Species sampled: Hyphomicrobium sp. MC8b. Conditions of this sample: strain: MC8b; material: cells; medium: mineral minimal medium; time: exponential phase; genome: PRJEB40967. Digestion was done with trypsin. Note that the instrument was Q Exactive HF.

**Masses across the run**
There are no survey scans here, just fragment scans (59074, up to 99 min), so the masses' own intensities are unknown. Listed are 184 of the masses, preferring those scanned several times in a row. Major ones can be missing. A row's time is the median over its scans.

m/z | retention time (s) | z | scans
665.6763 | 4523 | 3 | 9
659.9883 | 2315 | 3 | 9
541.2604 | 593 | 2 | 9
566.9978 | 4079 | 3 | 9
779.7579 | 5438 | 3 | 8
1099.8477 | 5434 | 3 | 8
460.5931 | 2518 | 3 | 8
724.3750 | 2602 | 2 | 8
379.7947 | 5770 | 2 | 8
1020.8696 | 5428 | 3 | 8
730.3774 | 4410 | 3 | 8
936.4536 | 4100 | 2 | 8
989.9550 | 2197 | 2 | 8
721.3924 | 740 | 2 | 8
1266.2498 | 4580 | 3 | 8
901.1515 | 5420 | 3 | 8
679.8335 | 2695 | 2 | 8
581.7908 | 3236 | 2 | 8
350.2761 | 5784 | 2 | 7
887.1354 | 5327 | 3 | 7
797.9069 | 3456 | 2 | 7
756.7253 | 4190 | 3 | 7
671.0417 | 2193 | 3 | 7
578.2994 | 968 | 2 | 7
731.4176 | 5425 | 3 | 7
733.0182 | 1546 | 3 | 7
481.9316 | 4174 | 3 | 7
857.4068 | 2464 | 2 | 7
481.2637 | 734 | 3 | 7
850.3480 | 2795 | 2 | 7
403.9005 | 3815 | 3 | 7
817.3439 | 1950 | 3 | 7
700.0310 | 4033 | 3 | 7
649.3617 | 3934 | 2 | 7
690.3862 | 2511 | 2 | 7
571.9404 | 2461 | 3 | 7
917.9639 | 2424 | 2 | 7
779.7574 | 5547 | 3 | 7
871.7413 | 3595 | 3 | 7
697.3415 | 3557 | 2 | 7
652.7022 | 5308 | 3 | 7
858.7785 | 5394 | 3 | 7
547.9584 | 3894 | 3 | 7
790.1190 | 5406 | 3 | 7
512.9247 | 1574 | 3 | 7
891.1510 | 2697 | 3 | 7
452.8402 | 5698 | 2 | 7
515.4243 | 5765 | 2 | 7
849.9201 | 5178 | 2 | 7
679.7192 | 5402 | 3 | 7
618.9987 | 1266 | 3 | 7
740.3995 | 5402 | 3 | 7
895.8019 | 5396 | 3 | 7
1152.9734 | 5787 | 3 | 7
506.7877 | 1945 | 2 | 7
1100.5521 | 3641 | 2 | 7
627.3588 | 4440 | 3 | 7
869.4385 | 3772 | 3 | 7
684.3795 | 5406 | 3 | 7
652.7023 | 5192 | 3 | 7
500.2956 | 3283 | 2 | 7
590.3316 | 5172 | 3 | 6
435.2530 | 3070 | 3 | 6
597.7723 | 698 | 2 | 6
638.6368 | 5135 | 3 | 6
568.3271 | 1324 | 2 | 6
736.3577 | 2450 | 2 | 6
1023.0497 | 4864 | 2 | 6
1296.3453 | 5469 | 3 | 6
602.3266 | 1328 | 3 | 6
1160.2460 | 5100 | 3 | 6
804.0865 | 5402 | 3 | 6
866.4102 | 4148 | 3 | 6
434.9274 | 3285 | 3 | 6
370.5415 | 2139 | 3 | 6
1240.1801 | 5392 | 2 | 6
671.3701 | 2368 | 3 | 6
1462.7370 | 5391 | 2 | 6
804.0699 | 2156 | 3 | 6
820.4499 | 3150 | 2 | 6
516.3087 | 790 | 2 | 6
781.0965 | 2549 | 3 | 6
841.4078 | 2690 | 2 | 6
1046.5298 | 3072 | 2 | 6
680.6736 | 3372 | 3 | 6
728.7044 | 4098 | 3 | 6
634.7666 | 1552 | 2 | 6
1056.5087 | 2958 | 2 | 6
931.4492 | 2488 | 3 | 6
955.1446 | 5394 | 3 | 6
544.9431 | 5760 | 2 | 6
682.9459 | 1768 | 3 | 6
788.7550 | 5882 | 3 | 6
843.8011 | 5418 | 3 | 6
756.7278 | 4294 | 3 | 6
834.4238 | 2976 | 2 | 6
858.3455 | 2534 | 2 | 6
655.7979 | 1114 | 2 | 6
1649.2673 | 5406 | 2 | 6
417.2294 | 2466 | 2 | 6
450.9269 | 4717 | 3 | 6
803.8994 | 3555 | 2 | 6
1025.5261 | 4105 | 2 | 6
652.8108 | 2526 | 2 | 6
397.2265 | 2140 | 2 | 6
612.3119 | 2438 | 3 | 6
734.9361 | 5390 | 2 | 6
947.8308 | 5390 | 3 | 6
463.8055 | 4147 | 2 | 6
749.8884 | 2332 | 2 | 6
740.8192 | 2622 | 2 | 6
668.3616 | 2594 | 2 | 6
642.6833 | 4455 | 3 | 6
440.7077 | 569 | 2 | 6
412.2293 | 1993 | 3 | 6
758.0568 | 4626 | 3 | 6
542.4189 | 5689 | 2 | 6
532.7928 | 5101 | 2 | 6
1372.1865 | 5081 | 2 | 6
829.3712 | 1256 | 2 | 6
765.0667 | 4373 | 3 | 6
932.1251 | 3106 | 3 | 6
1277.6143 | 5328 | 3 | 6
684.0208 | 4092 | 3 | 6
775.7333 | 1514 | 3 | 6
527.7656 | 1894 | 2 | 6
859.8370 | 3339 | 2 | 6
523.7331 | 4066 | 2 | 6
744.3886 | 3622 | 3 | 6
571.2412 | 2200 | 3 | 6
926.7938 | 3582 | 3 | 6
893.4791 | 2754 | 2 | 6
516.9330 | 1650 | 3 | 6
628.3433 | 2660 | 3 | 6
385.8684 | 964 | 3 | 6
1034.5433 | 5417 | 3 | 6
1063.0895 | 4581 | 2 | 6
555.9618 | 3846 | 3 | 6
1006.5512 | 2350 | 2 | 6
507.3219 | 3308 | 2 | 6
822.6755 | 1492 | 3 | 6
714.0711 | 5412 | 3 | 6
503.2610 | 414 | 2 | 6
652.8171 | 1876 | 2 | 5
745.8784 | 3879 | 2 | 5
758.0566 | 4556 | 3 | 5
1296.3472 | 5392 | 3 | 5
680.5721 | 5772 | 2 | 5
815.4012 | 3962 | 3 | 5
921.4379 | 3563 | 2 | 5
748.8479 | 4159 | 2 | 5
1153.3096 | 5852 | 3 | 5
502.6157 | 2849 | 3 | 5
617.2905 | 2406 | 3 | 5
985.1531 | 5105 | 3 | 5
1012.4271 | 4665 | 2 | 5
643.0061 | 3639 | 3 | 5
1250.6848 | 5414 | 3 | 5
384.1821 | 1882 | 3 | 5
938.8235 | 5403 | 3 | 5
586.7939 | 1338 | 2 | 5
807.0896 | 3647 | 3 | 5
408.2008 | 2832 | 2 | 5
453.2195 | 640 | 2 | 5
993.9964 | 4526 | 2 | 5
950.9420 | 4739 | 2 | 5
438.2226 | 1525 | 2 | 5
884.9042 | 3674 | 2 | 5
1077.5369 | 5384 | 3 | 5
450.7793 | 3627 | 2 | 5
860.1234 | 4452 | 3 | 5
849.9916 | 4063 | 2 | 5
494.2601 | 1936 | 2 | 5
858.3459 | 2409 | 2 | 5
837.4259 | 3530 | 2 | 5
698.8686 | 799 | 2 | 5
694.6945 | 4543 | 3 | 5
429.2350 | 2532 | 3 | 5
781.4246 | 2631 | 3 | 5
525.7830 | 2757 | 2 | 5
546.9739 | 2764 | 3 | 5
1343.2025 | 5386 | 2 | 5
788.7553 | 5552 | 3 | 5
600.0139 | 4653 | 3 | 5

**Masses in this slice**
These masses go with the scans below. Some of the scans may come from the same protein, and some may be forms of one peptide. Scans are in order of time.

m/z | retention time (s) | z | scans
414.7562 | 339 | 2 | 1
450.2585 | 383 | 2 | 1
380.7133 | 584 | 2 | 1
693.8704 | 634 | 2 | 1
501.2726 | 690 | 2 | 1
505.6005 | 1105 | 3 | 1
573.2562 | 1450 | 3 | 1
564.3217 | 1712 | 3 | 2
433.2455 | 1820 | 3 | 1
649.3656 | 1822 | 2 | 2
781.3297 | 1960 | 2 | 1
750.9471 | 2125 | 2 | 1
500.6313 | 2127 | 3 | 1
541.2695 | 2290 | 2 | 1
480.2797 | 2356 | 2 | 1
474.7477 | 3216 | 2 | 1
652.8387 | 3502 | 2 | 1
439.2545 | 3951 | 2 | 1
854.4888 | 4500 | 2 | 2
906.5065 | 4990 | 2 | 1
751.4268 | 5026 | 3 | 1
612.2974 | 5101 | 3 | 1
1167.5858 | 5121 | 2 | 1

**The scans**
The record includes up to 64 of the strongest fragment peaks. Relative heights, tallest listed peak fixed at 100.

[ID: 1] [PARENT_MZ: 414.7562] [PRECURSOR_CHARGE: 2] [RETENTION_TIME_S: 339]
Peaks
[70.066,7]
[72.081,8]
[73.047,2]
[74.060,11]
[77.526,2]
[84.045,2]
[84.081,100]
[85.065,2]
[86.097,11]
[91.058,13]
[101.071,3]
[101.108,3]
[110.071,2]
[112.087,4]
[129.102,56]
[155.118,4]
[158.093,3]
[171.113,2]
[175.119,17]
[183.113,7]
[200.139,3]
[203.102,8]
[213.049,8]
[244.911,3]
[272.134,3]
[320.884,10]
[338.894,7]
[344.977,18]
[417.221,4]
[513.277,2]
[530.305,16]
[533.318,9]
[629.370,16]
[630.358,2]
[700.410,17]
Candidate: KAVLQNR
Confidence: 0.99
Other contenders: nothing close
From: a variant or close relative of enoyl-CoA hydratase (SAMN04488557_4121, A0A1I7NWQ2, Hyphomicrobium facile)
Ions assigned: 175.119 (y1) | 417.221 (y3) | 530.305 (y4) | 629.370 (y5) | 700.410 (y6) | 200.139 (b2) | 158.093 (y1-NH3) | 272.134 (y2-NH3) | 513.277 (y4-NH3) | 183.113 (b2-NH3) | 101.108 (a1) | 72.081 (imm V) | 84.045 (imm Q-NH3) | 84.081 (imm K-NH3) | 86.097 (imm L/I) | 101.071 (imm Q) | 112.087 (imm R-NH3)

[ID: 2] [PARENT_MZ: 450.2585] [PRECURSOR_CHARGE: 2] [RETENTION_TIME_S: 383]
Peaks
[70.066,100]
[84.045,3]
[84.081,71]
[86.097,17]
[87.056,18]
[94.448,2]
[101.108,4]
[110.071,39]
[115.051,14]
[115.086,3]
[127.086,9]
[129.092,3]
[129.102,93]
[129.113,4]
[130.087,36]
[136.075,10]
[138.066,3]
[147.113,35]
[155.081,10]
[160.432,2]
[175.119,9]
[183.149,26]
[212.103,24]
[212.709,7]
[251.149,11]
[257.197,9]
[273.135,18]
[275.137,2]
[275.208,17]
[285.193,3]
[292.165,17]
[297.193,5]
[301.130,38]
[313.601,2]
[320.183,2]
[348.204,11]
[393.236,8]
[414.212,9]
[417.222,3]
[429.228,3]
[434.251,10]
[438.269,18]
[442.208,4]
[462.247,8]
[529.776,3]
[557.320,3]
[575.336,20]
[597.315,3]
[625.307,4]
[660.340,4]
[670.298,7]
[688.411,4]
Candidate: GGPLHYKK
Confidence: 0.99
Other contenders: nothing close
From: enoyl-CoA hydratase (SAMN04488557_4121, A0A1I7NWQ2, Hyphomicrobium facile)
Ions assigned: 147.113 (y1) | 275.208 (y2) | 438.269 (y3) | 575.336 (y4) | 688.411 (y5) | 393.236 (y6^2+) | 115.051 (b2) | 212.103 (b3) | 462.247 (b5) | 625.307 (b6) | 129.102 (y1-H2O) | 130.087 (y1-NH3) | 257.197 (y2-H2O) | 557.320 (y4-H2O) | 87.056 (a2) | 434.251 (a5) | 597.315 (a6) | 127.086 (int GP-CO) | 155.081 (int GP) | 251.149 (int LH) | 273.135 (int HY-CO) | 292.165 (int YK) | 301.130 (int HY) | 348.204 (int PLH) | 414.212 (int LHY) | 70.066 (imm P) | 84.081 (imm K-NH3) | 86.097 (imm L/I) | 101.108 (imm K) | 110.071 (imm H) | 136.075 (imm Y)

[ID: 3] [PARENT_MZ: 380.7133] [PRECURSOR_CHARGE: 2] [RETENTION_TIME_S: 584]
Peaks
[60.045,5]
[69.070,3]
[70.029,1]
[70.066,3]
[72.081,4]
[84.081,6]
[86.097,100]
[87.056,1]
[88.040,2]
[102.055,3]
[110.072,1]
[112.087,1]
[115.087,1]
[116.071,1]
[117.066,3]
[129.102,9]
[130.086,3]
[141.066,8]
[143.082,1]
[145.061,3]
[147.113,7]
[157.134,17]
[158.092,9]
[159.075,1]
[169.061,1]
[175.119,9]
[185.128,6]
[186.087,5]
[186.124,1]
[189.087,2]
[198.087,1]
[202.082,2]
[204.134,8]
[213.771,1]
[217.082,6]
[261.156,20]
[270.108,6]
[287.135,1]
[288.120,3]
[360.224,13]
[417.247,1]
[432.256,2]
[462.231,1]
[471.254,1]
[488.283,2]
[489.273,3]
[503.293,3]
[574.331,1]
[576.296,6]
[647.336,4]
Candidate: IASEVGGK
Confidence: 0.99
Other contenders: nothing close
From: HlyD family secretion protein (SAMN04488557_2894, A0A1I7NQG3, Hyphomicrobium facile)
Ions assigned: 147.113 (y1) | 204.134 (y2) | 261.156 (y3) | 360.224 (y4) | 576.296 (y6) | 647.336 (y7) | 185.128 (b2) | 129.102 (y1-H2O) | 130.086 (y1-NH3) | 186.124 (y2-H2O) | 471.254 (y5-H2O) | 157.134 (a2) | 141.066 (int AS-H2O) | 159.075 (int AS) | 189.087 (int SE-CO) | 217.082 (int SE) | 270.108 (int ASE-H2O) | 288.120 (int ASE) | 60.045 (imm S) | 72.081 (imm V) | 84.081 (imm K-NH3) | 86.097 (imm L/I) | 102.055 (imm E)

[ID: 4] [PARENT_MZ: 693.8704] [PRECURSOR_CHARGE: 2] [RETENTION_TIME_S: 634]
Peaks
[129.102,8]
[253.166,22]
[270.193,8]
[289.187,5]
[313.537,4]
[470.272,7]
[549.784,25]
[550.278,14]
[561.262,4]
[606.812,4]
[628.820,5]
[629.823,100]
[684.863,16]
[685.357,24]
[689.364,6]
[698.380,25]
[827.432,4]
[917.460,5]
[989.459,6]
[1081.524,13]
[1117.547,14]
Candidate: LRAEVEERDAAK
Confidence: 0.90
Other contenders: nothing close
From: a variant or close relative of HlyD family secretion protein (SAMN04488557_2894, A0A1I7NQG3, Hyphomicrobium facile)
Ions assigned: 289.187 (y3) | 689.364 (y6) | 917.460 (y8) | 1117.547 (y10) | 270.193 (b2) | 470.272 (b4) | 698.380 (b6) | 827.432 (b7) | 549.784 (b9^2+) | 129.102 (y1-H2O) | 550.278 (y10-H2O^2+) | 628.820 (y11-NH3^2+) | 253.166 (b2-NH3) | 1081.524 (b9-NH3) | 684.863 (precursor-H2O^2+) | 685.357 (precursor-NH3^2+)

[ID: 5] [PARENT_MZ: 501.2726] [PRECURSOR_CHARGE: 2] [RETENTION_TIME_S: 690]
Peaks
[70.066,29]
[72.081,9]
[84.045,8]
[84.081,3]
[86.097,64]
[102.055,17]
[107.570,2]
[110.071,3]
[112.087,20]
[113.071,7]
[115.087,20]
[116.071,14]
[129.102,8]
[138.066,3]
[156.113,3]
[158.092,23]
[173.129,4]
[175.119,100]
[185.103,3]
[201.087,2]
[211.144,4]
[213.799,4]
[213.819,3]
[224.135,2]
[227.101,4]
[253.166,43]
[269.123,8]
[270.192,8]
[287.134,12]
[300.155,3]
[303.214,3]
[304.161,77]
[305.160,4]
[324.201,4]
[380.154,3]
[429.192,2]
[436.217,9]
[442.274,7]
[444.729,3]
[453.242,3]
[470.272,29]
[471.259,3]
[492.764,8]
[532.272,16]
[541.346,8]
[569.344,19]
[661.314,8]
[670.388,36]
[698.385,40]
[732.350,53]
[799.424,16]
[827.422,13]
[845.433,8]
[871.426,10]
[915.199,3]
Against scan 4, this peptide measures about 385.20 Da lighter. Shared peaks include that scan's b2, b4, b6 and b7. Moved by the same mass: that scan's y6 to 304.161 (y2 here), y8 to 532.272 (y4 here), y10 to 732.350 (y6 here).
Candidate: LRAEVEER
Confidence: 0.99
Other contenders: nothing close
From: HlyD family secretion protein (SAMN04488557_2894, A0A1I7NQG3, Hyphomicrobium facile)
Ions assigned: 175.119 (y1) | 304.161 (y2) | 532.272 (y4) | 661.314 (y5) | 732.350 (y6) | 444.729 (y7^2+) | 270.192 (b2) | 470.272 (b4) | 569.344 (b5) | 698.385 (b6) | 827.422 (b7) | 158.092 (y1-NH3) | 287.134 (y2-NH3) | 871.426 (y7-NH3) | 436.217 (y7-NH3^2+) | 253.166 (b2-NH3) | 324.201 (b3-NH3) | 453.242 (b4-NH3) | 442.274 (a4) | 541.346 (a5) | 670.388 (a6) | 799.424 (a7) | 492.764 (precursor-NH3^2+) | 201.087 (int AE) | 300.155 (int AEV) | 72.081 (imm V) | 84.045 (imm E-H2O) | 86.097 (imm L/I) | 102.055 (imm E) | 112.087 (imm R-NH3)

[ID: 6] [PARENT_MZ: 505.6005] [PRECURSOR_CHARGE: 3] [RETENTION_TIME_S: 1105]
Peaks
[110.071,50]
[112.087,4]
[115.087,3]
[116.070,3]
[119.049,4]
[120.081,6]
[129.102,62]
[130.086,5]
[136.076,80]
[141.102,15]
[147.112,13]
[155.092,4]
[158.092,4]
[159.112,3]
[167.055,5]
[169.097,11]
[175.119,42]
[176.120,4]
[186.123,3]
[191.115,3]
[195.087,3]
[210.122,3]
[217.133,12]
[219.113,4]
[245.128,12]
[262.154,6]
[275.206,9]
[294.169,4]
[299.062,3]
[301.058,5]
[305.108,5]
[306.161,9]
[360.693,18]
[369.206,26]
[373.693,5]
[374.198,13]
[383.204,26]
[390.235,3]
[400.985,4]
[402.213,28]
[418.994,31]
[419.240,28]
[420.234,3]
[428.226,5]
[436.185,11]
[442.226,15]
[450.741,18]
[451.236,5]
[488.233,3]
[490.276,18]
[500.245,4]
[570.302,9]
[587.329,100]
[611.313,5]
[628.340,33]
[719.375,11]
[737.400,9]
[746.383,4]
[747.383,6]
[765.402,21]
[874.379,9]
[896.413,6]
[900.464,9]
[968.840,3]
Candidate: KVREDHYPAPFR
Confidence: 0.99
Other contenders: nothing close
From: enoyl-CoA hydratase (SAMN04488557_4121, A0A1I7NWQ2, Hyphomicrobium facile)
Ions assigned: 175.119 (y1) | 419.240 (y3) | 210.122 (y3^2+) | 490.276 (y4) | 587.329 (y5) | 294.169 (y5^2+) | 628.340 (b5) | 765.402 (b6) | 383.204 (b6^2+) | 158.092 (y1-NH3) | 402.213 (y3-NH3) | 570.302 (y5-NH3) | 611.313 (b5-NH3) | 306.161 (b5-NH3^2+) | 747.383 (b6-H2O) | 374.198 (b6-H2O^2+) | 737.400 (a6) | 141.102 (int PA-CO) | 169.097 (int PA) | 217.133 (int PF-CO) | 245.128 (int PF) | 500.245 (int VRED) | 110.071 (imm H) | 112.087 (imm R-NH3) | 120.081 (imm F) | 136.076 (imm Y)

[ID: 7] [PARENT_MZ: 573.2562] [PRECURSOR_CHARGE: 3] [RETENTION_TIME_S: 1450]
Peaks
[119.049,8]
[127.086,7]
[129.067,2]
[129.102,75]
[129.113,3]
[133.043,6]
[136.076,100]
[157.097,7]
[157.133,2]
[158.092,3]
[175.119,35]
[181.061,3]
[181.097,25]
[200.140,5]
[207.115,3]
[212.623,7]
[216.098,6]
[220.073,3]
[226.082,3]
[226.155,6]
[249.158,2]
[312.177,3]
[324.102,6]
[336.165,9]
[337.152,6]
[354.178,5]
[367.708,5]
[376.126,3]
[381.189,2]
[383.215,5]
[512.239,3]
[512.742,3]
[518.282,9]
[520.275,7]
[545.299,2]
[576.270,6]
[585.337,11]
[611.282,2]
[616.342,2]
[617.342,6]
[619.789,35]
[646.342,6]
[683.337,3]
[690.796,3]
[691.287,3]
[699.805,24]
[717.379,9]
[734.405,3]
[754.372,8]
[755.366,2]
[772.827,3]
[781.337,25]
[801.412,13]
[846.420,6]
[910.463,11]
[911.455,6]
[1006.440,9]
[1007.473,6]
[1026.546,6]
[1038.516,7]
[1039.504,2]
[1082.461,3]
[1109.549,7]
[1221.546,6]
Candidate: GVYC(cam)SQC(cam)EAQGFRR
Confidence: 0.99
Other contenders: nothing close
From: Aminopeptidase N (SAMN04488557_4191, A0A1I7NX12, Hyphomicrobium facile)
Ions assigned: 175.119 (y1) | 734.405 (y6) | 367.708 (y6^2+) | 512.239 (y8^2+) | 576.270 (y9^2+) | 619.789 (y10^2+) | 699.805 (y11^2+) | 781.337 (y12^2+) | 157.097 (b2) | 158.092 (y1-NH3) | 518.282 (y4-NH3) | 646.342 (y5-NH3) | 717.379 (y6-NH3) | 846.420 (y7-NH3) | 1006.440 (y8-NH3) | 1221.546 (y10-NH3) | 611.282 (y10-NH3^2+) | 690.796 (y11-H2O^2+) | 691.287 (y11-NH3^2+) | 772.827 (y12-NH3^2+) | 129.102 (a2) | 216.098 (int SQ) | 324.102 (int YC(cam)) | 376.126 (int C(cam)SQ) | 129.113 (imm R) | 133.043 (imm C(cam)) | 136.076 (imm Y) | 512.742 (y8^2+ 13C)

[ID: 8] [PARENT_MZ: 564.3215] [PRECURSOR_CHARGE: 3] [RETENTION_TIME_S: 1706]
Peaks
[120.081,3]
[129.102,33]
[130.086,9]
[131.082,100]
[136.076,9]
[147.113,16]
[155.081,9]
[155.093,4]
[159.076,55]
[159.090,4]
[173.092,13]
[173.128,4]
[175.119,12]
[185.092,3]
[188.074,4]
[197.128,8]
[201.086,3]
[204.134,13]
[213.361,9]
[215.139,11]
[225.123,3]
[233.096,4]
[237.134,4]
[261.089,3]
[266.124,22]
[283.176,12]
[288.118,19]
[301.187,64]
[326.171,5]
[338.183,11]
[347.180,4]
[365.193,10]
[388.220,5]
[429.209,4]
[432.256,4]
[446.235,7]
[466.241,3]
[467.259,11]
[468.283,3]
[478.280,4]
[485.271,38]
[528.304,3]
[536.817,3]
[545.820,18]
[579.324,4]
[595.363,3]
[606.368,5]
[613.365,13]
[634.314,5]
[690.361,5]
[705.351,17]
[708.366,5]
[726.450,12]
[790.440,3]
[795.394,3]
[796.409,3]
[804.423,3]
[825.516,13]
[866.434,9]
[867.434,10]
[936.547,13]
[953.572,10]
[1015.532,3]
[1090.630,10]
Candidate: SAELTVHQVLKPSPGK
Confidence: 0.99
Other contenders: nothing close
From: Aminopeptidase N (SAMN04488557_4191, A0A1I7NX12, Hyphomicrobium facile)
Ions assigned: 147.113 (y1) | 204.134 (y2) | 301.187 (y3) | 388.220 (y4) | 485.271 (y5) | 613.365 (y6) | 726.450 (y7) | 825.516 (y8) | 953.572 (y9) | 1090.630 (y10) | 545.820 (y10^2+) | 159.076 (b2) | 288.118 (b3) | 866.434 (b8) | 129.102 (y1-H2O) | 130.086 (y1-NH3) | 283.176 (y3-H2O) | 467.259 (y5-H2O) | 936.547 (y9-NH3) | 468.283 (y9-H2O^2+) | 536.817 (y10-H2O^2+) | 131.082 (a2) | 155.081 (int PG) | 173.092 (int AE-CO) | 185.092 (int PS) | 197.128 (int LT-H2O) | 201.086 (int AE) | 215.139 (int LT) | 237.134 (int VH) | 266.124 (int HQ) | 338.183 (int TVH) | 365.193 (int VHQ) | 466.241 (int TVHQ) | 478.280 (int HQVL)

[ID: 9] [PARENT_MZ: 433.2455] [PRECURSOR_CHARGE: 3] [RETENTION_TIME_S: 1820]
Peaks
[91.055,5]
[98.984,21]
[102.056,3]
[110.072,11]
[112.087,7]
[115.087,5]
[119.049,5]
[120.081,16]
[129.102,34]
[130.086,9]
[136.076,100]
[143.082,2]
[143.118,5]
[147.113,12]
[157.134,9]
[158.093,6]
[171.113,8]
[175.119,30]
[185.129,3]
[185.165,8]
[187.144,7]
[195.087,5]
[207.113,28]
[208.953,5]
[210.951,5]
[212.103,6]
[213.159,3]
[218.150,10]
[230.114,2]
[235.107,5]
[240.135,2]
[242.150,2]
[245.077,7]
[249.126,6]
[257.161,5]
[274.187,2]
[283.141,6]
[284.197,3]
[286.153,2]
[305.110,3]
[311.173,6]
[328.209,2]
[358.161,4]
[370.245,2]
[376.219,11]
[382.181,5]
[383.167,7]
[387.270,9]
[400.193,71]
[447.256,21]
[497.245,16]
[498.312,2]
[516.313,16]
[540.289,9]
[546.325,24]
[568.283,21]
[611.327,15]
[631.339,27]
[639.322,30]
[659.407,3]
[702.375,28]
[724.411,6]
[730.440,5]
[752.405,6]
Candidate: RAGDPAAIVAASAK
Confidence: 0.99
Other contenders: nothing close
From: UDP-glucose 4-epimerase (HYPDE_36898, N0BF52, Hyphomicrobium denitrificans)
Ions assigned: 147.113 (y1) | 218.150 (y2) | 376.219 (y4) | 447.256 (y5) | 546.325 (y6) | 659.407 (y7) | 730.440 (y8) | 400.193 (b4) | 497.245 (b5) | 249.126 (b5^2+) | 568.283 (b6) | 639.322 (b7) | 752.405 (b8) | 129.102 (y1-H2O) | 130.086 (y1-NH3) | 382.181 (b4-H2O) | 383.167 (b4-NH3) | 540.289 (a6) | 611.327 (a7) | 724.411 (a8) | 212.103 (int AAS-H2O) | 230.114 (int AAS) | 240.135 (int PAA) | 242.150 (int VAA) | 284.197 (int AIV) | 112.087 (imm R-NH3)

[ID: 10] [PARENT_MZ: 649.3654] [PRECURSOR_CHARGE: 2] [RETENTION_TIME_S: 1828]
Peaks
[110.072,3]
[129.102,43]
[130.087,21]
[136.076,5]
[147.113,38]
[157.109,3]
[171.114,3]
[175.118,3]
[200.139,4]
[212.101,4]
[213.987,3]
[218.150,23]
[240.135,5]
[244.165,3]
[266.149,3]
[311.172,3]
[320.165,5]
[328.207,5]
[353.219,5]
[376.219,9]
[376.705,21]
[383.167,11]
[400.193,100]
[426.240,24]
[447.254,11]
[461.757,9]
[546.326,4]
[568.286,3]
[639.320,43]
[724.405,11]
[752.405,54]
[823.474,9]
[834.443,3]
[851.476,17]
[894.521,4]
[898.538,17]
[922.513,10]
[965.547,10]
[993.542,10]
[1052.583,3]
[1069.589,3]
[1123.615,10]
Same neutral mass as scan 9, in a different charge state and at about the same time. Shared peaks include that scan's b6, b7, b8, y1, y2, y4, y5 and y6.
Candidate: RAGDPAAIVAASAK
Confidence: 0.99
Other contenders: nothing close
From: UDP-glucose 4-epimerase (HYPDE_36898, N0BF52, Hyphomicrobium denitrificans)
Ions assigned: 147.113 (y1) | 218.150 (y2) | 376.219 (y4) | 447.254 (y5) | 546.326 (y6) | 898.538 (y10) | 400.193 (b4) | 568.286 (b6) | 639.320 (b7) | 320.165 (b7^2+) | 752.405 (b8) | 376.705 (b8^2+) | 851.476 (b9) | 426.240 (b9^2+) | 922.513 (b10) | 461.757 (b10^2+) | 993.542 (b11) | 129.102 (y1-H2O) | 130.087 (y1-NH3) | 200.139 (y2-H2O) | 1052.583 (y12-H2O) | 1123.615 (y13-H2O) | 383.167 (b4-NH3) | 834.443 (b9-NH3) | 724.405 (a8) | 823.474 (a9) | 894.521 (a10) | 965.547 (a11) | 171.114 (int VA) | 240.135 (int PAA) | 353.219 (int PAAI)

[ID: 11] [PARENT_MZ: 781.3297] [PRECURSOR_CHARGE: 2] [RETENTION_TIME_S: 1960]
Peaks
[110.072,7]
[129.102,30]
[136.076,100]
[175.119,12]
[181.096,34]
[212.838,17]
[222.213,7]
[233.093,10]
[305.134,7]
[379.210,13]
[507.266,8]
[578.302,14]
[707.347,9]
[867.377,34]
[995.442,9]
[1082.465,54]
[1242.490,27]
Candidate: GVYC(cam)SQC(cam)EAQGFR
Confidence: 0.99
Other contenders: nothing close
From: Aminopeptidase N (SAMN04488557_4191, A0A1I7NX12, Hyphomicrobium facile)
Ions assigned: 175.119 (y1) | 379.210 (y3) | 507.266 (y4) | 578.302 (y5) | 707.347 (y6) | 867.377 (y7) | 995.442 (y8) | 1082.465 (y9) | 1242.490 (y10) | 129.102 (a2) | 136.076 (imm Y)

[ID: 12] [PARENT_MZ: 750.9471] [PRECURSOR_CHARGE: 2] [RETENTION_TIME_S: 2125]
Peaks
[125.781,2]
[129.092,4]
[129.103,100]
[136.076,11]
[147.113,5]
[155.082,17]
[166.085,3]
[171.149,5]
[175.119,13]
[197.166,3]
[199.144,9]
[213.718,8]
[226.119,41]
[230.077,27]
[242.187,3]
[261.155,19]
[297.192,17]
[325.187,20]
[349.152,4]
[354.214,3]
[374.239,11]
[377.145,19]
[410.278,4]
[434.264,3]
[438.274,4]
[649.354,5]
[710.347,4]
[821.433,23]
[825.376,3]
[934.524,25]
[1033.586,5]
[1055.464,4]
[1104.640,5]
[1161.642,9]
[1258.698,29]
Candidate: IKPGAVLATNTSSLK selected as M+1
Confidence: 0.99
Other contenders: nothing close
From: enoyl-CoA hydratase (SAMN04488557_4121, A0A1I7NWQ2, Hyphomicrobium facile)
Ions assigned: 147.113 (y1) | 434.264 (y4) | 649.354 (y6) | 821.433 (y8) | 934.524 (y9) | 1033.586 (y10) | 1104.640 (y11) | 1161.642 (y12) | 1258.698 (y13) | 242.187 (b2) | 129.103 (y1-H2O) | 226.119 (int PGA) | 325.187 (int PGAV) | 354.214 (int KPGA) | 438.274 (int PGAVL)

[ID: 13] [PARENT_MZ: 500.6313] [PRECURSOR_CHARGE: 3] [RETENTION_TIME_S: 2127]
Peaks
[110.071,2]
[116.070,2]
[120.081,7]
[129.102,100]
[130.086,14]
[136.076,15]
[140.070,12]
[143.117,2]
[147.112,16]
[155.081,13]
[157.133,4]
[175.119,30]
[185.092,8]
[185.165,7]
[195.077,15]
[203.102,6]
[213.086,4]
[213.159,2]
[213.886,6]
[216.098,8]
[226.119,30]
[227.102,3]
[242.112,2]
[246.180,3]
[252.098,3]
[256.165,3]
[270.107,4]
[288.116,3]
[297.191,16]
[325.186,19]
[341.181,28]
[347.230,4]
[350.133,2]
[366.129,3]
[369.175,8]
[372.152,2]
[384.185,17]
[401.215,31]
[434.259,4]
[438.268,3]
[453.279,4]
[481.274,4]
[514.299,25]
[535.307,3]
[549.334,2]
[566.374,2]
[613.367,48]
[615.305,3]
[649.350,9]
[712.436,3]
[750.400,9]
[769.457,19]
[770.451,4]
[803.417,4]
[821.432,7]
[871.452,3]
Candidate: IKPGAVLATNTSSLK
Confidence: 0.90
Other contenders: nothing close
From: enoyl-CoA hydratase (SAMN04488557_4121, A0A1I7NWQ2, Hyphomicrobium facile)
Ions assigned: 147.112 (y1) | 347.230 (y3) | 434.259 (y4) | 535.307 (y5) | 649.350 (y6) | 750.400 (y7) | 821.432 (y8) | 129.102 (y1-H2O) | 130.086 (y1-NH3) | 803.417 (y8-H2O) | 549.334 (b6-NH3)

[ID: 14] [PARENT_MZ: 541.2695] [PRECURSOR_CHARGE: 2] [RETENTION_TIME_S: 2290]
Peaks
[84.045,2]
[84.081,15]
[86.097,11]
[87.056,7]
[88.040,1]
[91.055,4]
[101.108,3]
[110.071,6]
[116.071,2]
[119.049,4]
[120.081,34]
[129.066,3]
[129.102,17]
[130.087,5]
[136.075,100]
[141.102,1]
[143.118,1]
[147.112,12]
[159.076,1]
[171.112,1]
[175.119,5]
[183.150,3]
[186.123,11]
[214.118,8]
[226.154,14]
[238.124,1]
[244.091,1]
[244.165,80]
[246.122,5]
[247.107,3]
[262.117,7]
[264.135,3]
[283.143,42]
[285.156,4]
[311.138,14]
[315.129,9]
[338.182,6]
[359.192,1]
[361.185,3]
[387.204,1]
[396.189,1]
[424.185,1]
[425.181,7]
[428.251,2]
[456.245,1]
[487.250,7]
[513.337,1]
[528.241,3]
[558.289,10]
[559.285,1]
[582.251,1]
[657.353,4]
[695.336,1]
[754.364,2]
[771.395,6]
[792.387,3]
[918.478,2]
Candidate: YFNVAGADPK
Confidence: 0.99
Other contenders: nothing close
From: UDP-glucose 4-epimerase (HYPDE_36898, N0BF52, Hyphomicrobium denitrificans)
Ions assigned: 147.112 (y1) | 244.165 (y2) | 359.192 (y3) | 487.250 (y5) | 558.289 (y6) | 657.353 (y7) | 771.395 (y8) | 311.138 (b2) | 425.181 (b3) | 129.102 (y1-H2O) | 130.087 (y1-NH3) | 226.154 (y2-H2O) | 754.364 (y8-NH3) | 283.143 (a2) | 129.066 (int AG) | 143.118 (int VA-CO) | 171.112 (int VA) | 186.123 (int NV-CO) | 214.118 (int NV) | 244.091 (int GAD) | 262.117 (int FN) | 285.156 (int NVA) | 315.129 (int AGAD) | 361.185 (int FNV) | 84.081 (imm K-NH3) | 87.056 (imm N) | 88.040 (imm D) | 101.108 (imm K) | 120.081 (imm F) | 136.075 (imm Y)

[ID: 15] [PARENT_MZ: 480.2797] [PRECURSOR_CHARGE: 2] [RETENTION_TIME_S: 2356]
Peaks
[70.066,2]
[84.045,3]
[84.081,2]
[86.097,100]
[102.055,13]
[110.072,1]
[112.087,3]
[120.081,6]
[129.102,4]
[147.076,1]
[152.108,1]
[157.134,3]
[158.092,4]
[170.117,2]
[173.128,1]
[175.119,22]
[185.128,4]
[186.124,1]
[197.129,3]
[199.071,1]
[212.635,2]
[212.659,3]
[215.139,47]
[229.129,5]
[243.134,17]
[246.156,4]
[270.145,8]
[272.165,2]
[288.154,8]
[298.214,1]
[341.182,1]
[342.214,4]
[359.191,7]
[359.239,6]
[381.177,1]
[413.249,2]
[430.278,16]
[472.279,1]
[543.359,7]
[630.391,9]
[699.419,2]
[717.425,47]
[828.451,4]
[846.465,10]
Candidate: LESSLALAR
Confidence: 0.99
Other contenders: nothing close
From: HlyD family secretion protein (SAMN04488557_2894, A0A1I7NQG3, Hyphomicrobium facile)
Ions assigned: 175.119 (y1) | 246.156 (y2) | 359.239 (y3) | 430.278 (y4) | 543.359 (y5) | 630.391 (y6) | 717.425 (y7) | 846.465 (y8) | 243.134 (b2) | 158.092 (y1-NH3) | 229.129 (y2-NH3) | 342.214 (y3-NH3) | 413.249 (y4-NH3) | 699.419 (y7-H2O) | 828.451 (y8-H2O) | 215.139 (a2) | 157.134 (int LA-CO) | 185.128 (int LA) | 270.145 (int SSL-H2O) | 288.154 (int SSL) | 298.214 (int LAL) | 359.191 (int SSLA) | 84.045 (imm E-H2O) | 86.097 (imm L/I) | 102.055 (imm E) | 112.087 (imm R-NH3)

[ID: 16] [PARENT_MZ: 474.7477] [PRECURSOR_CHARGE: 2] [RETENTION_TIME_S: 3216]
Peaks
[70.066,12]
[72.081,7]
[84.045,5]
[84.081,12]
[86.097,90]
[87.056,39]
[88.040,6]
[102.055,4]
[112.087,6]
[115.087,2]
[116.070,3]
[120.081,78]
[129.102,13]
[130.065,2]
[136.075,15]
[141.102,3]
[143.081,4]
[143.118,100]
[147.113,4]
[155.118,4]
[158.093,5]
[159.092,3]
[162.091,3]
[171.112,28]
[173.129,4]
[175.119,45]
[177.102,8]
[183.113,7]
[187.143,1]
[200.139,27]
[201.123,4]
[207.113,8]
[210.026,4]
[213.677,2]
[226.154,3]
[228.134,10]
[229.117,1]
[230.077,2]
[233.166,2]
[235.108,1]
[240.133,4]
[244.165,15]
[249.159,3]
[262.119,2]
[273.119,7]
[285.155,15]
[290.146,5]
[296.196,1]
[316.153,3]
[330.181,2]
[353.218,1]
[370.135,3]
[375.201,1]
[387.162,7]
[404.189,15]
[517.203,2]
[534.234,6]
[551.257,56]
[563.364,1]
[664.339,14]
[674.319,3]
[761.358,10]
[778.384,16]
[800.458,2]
Candidate: GLNIFNDR
Confidence: 0.99
Other contenders: nothing close
From: Aminopeptidase N (SAMN04488557_4191, A0A1I7NX12, Hyphomicrobium facile)
Ions assigned: 175.119 (y1) | 290.146 (y2) | 404.189 (y3) | 551.257 (y4) | 664.339 (y5) | 778.384 (y6) | 171.112 (b2) | 285.155 (b3) | 158.093 (y1-NH3) | 273.119 (y2-NH3) | 387.162 (y3-NH3) | 534.234 (y4-NH3) | 761.358 (y6-NH3) | 143.118 (a2) | 200.139 (int LN-CO) | 228.134 (int LN) | 230.077 (int ND) | 262.119 (int FN) | 375.201 (int NIF) | 86.097 (imm L/I) | 87.056 (imm N) | 88.040 (imm D) | 112.087 (imm R-NH3) | 120.081 (imm F)

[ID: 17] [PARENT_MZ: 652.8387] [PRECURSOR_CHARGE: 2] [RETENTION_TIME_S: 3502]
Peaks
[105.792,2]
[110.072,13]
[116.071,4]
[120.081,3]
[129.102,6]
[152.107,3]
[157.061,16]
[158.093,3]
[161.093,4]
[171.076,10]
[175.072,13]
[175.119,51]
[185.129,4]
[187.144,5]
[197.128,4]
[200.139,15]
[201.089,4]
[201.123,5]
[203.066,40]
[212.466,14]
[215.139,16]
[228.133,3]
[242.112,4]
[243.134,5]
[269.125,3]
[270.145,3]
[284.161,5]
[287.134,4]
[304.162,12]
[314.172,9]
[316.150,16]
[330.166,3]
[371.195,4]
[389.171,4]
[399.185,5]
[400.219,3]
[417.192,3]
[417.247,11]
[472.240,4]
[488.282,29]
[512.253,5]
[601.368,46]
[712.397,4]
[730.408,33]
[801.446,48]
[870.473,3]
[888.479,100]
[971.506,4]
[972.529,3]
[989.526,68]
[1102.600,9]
Candidate: SDLTSAELALER
Confidence: 0.99
Other contenders: nothing close
From: HlyD family secretion protein (SAMN04488557_2894, A0A1I7NQG3, Hyphomicrobium facile)
Ions assigned: 175.119 (y1) | 304.162 (y2) | 417.247 (y3) | 488.282 (y4) | 601.368 (y5) | 730.408 (y6) | 801.446 (y7) | 888.479 (y8) | 989.526 (y9) | 1102.600 (y10) | 203.066 (b2) | 316.150 (b3) | 158.093 (y1-NH3) | 287.134 (y2-NH3) | 400.219 (y3-NH3) | 712.397 (y6-H2O) | 870.473 (y8-H2O) | 971.506 (y9-H2O) | 399.185 (b4-H2O) | 175.072 (a2) | 185.129 (int LA) | 187.144 (int LT-CO) | 197.128 (int LT-H2O) | 201.089 (int AE) | 215.139 (int LT) | 243.134 (int EL) | 314.172 (int AEL) | 330.166 (int DLT)

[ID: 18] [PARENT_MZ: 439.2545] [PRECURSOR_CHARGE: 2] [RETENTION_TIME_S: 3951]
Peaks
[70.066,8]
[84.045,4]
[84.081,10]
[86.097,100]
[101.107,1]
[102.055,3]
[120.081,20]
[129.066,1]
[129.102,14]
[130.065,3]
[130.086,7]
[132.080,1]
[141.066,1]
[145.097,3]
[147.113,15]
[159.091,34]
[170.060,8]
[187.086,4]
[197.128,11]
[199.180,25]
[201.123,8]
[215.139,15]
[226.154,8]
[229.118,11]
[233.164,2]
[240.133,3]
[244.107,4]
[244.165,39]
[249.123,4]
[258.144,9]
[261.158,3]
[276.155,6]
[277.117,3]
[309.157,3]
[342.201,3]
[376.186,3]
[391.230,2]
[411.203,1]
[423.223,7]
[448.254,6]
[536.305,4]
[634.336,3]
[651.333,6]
Candidate: LIDLFEK
Confidence: 0.80
Other contenders: IIDIFEK [0.20]
From: enoyl-CoA hydratase (SAMN04488557_4121, A0A1I7NWQ2, Hyphomicrobium facile)
Ions assigned under the best match: 147.113 (y1) | 276.155 (y2) | 423.223 (y3) | 536.305 (y4) | 651.333 (y5) | 342.201 (b3) | 129.102 (y1-H2O) | 130.086 (y1-NH3) | 258.144 (y2-H2O) | 199.180 (a2) | 201.123 (int ID-CO) | 229.118 (int ID) | 233.164 (int LF-CO) | 249.123 (int FE-CO) | 261.158 (int LF) | 277.117 (int FE) | 376.186 (int DLF) | 84.045 (imm E-H2O) | 84.081 (imm K-NH3) | 86.097 (imm L/I) | 101.107 (imm K) | 102.055 (imm E) | 120.081 (imm F)

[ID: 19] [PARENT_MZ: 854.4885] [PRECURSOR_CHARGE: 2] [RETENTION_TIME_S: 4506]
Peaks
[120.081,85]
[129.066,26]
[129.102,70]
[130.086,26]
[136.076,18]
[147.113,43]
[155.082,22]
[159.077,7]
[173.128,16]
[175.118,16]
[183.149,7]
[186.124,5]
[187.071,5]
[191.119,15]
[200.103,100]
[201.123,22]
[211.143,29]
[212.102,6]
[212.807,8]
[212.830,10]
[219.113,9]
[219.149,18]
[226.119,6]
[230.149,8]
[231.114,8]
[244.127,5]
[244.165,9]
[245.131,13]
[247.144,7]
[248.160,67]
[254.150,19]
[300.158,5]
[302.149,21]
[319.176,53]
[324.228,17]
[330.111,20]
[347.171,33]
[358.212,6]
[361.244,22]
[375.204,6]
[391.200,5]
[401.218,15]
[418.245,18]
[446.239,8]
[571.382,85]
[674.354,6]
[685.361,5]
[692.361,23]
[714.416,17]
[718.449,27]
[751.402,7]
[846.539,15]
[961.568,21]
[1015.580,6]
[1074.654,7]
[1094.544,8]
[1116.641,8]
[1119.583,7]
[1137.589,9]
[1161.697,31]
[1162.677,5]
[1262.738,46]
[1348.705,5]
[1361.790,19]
Candidate: no reliable match

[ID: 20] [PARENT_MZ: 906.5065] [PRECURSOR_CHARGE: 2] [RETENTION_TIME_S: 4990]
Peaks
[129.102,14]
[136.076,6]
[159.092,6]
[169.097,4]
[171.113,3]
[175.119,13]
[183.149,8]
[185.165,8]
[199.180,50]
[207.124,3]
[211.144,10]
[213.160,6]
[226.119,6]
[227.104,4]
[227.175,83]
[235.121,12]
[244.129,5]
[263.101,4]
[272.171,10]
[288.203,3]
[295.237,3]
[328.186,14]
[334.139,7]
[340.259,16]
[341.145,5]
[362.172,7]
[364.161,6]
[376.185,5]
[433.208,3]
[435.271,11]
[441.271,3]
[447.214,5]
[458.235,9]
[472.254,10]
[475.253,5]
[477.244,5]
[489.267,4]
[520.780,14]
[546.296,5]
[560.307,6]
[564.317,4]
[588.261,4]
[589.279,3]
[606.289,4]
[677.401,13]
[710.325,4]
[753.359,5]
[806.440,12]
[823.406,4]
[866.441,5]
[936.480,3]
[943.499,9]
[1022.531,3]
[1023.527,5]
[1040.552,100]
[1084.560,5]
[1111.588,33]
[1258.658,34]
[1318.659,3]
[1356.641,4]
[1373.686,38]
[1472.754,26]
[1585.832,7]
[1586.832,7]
Candidate: LLIVDFAPHELEFLR
Confidence: 0.99
Other contenders: nothing close
From: ArsR family transcriptional regulator (HYPDE_30843, N0B4A4, Hyphomicrobium denitrificans)
Ions assigned: 175.119 (y1) | 288.203 (y2) | 435.271 (y3) | 564.317 (y4) | 677.401 (y5) | 806.440 (y6) | 943.499 (y7) | 472.254 (y7^2+) | 1040.552 (y8) | 520.780 (y8^2+) | 1111.588 (y9) | 1258.658 (y10) | 1373.686 (y11) | 1472.754 (y12) | 1585.832 (y13) | 227.175 (b2) | 340.259 (b3) | 1023.527 (y8-NH3) | 199.180 (a2) | 169.097 (int AP) | 185.165 (int IV-CO) | 207.124 (int PH-CO) | 213.160 (int IV) | 235.121 (int PH) | 263.101 (int DF) | 328.186 (int IVD) | 334.139 (int DFA) | 362.172 (int VDF) | 364.161 (int PHE) | 433.208 (int VDFA) | 441.271 (int LIVD) | 475.253 (int IVDF) | 477.244 (int PHEL) | 606.289 (int PHELE) | 753.359 (int PHELEF) | 1586.832 (y13 13C)

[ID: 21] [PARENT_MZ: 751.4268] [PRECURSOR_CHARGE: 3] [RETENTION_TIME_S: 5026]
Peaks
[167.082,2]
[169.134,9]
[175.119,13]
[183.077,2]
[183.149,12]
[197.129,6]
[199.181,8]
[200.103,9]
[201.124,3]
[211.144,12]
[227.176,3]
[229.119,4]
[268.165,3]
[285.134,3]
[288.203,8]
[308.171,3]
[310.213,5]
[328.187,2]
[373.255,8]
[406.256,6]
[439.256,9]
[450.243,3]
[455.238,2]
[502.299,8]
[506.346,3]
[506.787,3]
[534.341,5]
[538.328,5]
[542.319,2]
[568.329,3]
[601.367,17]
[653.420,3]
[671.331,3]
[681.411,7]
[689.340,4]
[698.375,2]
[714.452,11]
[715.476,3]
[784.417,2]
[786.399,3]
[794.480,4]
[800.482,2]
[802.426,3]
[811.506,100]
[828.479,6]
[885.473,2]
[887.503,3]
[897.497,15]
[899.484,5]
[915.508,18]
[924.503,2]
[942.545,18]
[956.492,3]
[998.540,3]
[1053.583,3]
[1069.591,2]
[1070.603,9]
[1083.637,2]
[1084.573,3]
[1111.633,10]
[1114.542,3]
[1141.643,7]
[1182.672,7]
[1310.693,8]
Candidate: LIGLHFFSPVAQMPLVEVVR
Confidence: 0.99
Other contenders: nothing close
From: enoyl-CoA hydratase (SAMN04488557_4121, A0A1I7NWQ2, Hyphomicrobium facile)
Ions assigned: 175.119 (y1) | 373.255 (y3) | 502.299 (y4) | 601.367 (y5) | 714.452 (y6) | 811.506 (y7) | 406.256 (y7^2+) | 942.545 (y8) | 1070.603 (y9) | 1141.643 (y10) | 227.176 (b2) | 534.341 (b5) | 681.411 (b6) | 828.479 (b7) | 915.508 (b8) | 506.787 (b9^2+) | 1111.633 (b10) | 1182.672 (b11) | 794.480 (y7-NH3) | 1053.583 (y9-NH3) | 897.497 (b8-H2O) | 199.181 (a2) | 506.346 (a5) | 800.482 (a7) | 1083.637 (a10) | 169.134 (int PV-CO) | 183.149 (int PL-CO) | 197.129 (int PV) | 200.103 (int AQ) | 201.124 (int VE-CO) | 211.144 (int PL) | 229.119 (int VE) | 268.165 (int PVA) | 285.134 (int HF) | 308.171 (int GLH) | 310.213 (int PLV) | 328.187 (int VEV) | 439.256 (int PLVE) | 455.238 (int GLHF) | 538.328 (int PLVEV)

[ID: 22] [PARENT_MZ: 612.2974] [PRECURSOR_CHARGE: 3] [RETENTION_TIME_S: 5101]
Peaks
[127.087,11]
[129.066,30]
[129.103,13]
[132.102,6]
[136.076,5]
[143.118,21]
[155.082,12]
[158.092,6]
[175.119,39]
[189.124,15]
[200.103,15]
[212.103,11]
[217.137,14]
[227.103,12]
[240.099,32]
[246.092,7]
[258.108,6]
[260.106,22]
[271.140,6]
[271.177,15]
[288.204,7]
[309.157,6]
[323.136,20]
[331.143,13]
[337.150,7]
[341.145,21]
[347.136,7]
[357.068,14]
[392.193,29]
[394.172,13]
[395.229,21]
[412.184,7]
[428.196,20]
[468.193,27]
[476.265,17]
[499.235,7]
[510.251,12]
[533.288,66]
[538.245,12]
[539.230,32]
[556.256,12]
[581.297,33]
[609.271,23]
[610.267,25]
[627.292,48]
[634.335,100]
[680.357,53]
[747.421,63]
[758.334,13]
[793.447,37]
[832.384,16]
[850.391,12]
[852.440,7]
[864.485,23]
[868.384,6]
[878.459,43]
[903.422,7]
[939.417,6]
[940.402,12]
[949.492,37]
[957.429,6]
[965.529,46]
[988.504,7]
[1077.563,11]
Candidate: QAGPMAAMQAMLTGGMIR
Confidence: 0.99
Other contenders: nothing close
From: a variant or close relative of enoyl-CoA hydratase (SAMN04488557_4121, A0A1I7NWQ2, Hyphomicrobium facile)
Ions assigned: 175.119 (y1) | 288.204 (y2) | 476.265 (y4) | 533.288 (y5) | 634.335 (y6) | 747.421 (y7) | 878.459 (y8) | 949.492 (y9) | 1077.563 (y10) | 200.103 (b2) | 556.256 (b6) | 627.292 (b7) | 758.334 (b8) | 957.429 (b10) | 158.092 (y1-NH3) | 271.177 (y2-NH3) | 309.157 (y6-NH3^2+) | 240.099 (b3-NH3) | 337.150 (b4-NH3) | 468.193 (b5-NH3) | 538.245 (b6-H2O) | 539.230 (b6-NH3) | 610.267 (b7-NH3) | 868.384 (b9-H2O) | 939.417 (b10-H2O) | 940.402 (b10-NH3) | 127.087 (int GP-CO) | 129.066 (int AG) | 155.082 (int GP) | 246.092 (int GGM) | 260.106 (int MQ) | 331.143 (int AMQ) | 347.136 (int TGGM)

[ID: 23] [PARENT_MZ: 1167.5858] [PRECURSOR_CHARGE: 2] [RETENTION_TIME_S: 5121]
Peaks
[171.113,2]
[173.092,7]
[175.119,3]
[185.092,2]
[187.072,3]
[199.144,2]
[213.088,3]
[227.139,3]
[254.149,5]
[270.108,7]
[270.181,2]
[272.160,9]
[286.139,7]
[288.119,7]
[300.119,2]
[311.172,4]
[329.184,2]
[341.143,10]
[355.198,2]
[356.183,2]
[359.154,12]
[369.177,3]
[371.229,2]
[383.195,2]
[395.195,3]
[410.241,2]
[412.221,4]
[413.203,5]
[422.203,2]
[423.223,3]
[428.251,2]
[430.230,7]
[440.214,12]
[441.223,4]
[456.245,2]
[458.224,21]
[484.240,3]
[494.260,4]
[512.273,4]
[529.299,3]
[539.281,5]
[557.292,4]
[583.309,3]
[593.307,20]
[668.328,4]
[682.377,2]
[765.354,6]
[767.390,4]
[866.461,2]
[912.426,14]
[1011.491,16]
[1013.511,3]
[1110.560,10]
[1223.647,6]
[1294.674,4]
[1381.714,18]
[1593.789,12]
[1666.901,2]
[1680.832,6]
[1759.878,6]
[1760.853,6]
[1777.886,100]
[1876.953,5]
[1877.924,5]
Candidate: VGETAVPSPDSALVVFGDMSSLR
Confidence: 0.99
Other contenders: nothing close
From: a variant or close relative of HlyD family secretion protein (SAMN04488557_2894, A0A1I7NQG3, Hyphomicrobium facile)
Ions assigned: 175.119 (y1) | 593.307 (y5) | 765.354 (y7) | 912.426 (y8) | 1011.491 (y9) | 1110.560 (y10) | 1223.647 (y11) | 1294.674 (y12) | 1381.714 (y13) | 1593.789 (y15) | 1680.832 (y16) | 1777.886 (y17) | 1876.953 (y18) | 286.139 (b3) | 458.224 (b5) | 557.292 (b6) | 1759.878 (y17-H2O) | 1760.853 (y17-NH3) | 369.177 (b4-H2O) | 440.214 (b5-H2O) | 539.281 (b6-H2O) | 430.230 (a5) | 529.299 (a6) | 171.113 (int AV) | 173.092 (int TA) | 185.092 (int PS) | 187.072 (int GE) | 199.144 (int VV) | 213.088 (int PD) | 254.149 (int TAV-H2O) | 270.108 (int GET-H2O) | 272.160 (int TAV) | 288.119 (int GET) | 300.119 (int SPD) | 355.198 (int AVPS) | 359.154 (int GETA) | 371.229 (int SALV) | 484.240 (int PDSAL) | 583.309 (int PDSALV)

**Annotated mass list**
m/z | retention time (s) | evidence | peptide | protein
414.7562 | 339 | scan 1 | KAVLQNR | a variant or close relative of enoyl-CoA hydratase (A0A1I7NWQ2)
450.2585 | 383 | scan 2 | GGPLHYKK | enoyl-CoA hydratase (A0A1I7NWQ2)
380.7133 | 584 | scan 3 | IASEVGGK | HlyD family secretion protein (A0A1I7NQG3)
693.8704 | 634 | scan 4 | LRAEVEERDAAK | a variant or close relative of HlyD family secretion protein (A0A1I7NQG3)
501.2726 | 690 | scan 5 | LRAEVEER | HlyD family secretion protein (A0A1I7NQG3)
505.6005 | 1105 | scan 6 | KVREDHYPAPFR | enoyl-CoA hydratase (A0A1I7NWQ2)
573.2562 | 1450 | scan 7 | GVYC(cam)SQC(cam)EAQGFRR | Aminopeptidase N (A0A1I7NX12)
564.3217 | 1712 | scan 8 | SAELTVHQVLKPSPGK | Aminopeptidase N (A0A1I7NX12)
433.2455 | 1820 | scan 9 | RAGDPAAIVAASAK | UDP-glucose 4-epimerase (N0BF52)
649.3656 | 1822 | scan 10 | RAGDPAAIVAASAK | UDP-glucose 4-epimerase (N0BF52)
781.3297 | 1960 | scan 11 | GVYC(cam)SQC(cam)EAQGFR | Aminopeptidase N (A0A1I7NX12)
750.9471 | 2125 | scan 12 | IKPGAVLATNTSSLK selected as M+1 | enoyl-CoA hydratase (A0A1I7NWQ2)
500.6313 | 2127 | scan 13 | IKPGAVLATNTSSLK | enoyl-CoA hydratase (A0A1I7NWQ2)
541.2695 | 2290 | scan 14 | YFNVAGADPK | UDP-glucose 4-epimerase (N0BF52)
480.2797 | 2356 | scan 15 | LESSLALAR | HlyD family secretion protein (A0A1I7NQG3)
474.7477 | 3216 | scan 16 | GLNIFNDR | Aminopeptidase N (A0A1I7NX12)
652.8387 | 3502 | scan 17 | SDLTSAELALER | HlyD family secretion protein (A0A1I7NQG3)
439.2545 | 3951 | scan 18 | LIDLFEK (I or L uncertain) | enoyl-CoA hydratase (A0A1I7NWQ2)
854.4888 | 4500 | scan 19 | not assigned | -
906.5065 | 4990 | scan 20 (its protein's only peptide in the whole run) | LLIVDFAPHELEFLR | ArsR family transcriptional regulator (N0B4A4) (rests on one peptide)
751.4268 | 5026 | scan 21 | LIGLHFFSPVAQMPLVEVVR | enoyl-CoA hydratase (A0A1I7NWQ2)
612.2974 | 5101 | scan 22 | QAGPMAAMQAMLTGGMIR | a variant or close relative of enoyl-CoA hydratase (A0A1I7NWQ2)
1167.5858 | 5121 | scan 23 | VGETAVPSPDSALVVFGDMSSLR | a variant or close relative of HlyD family secretion protein (A0A1I7NQG3)

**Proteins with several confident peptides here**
- Scans 1, 2, 6, 12, 13, 18, 21 and 22: 7 peptides of enoyl-CoA hydratase (SAMN04488557_4121, A0A1I7NWQ2, Hyphomicrobium facile) or of its close relatives.
- Scans 3, 4, 5, 15, 17 and 23: 6 peptides of HlyD family secretion protein (SAMN04488557_2894, A0A1I7NQG3, Hyphomicrobium facile) or of its close relatives.
- Scans 7, 8, 11 and 16: 4 peptides of Aminopeptidase N (SAMN04488557_4191, A0A1I7NX12, Hyphomicrobium facile). These scans cover residues 122-135, 276-283 and 469-484 of its 884 residues.
- Scans 9, 10 and 14: 2 peptides of UDP-glucose 4-epimerase (HYPDE_36898, N0BF52, Hyphomicrobium denitrificans). These scans cover residues 168-177 and 282-295 of its 332 residues.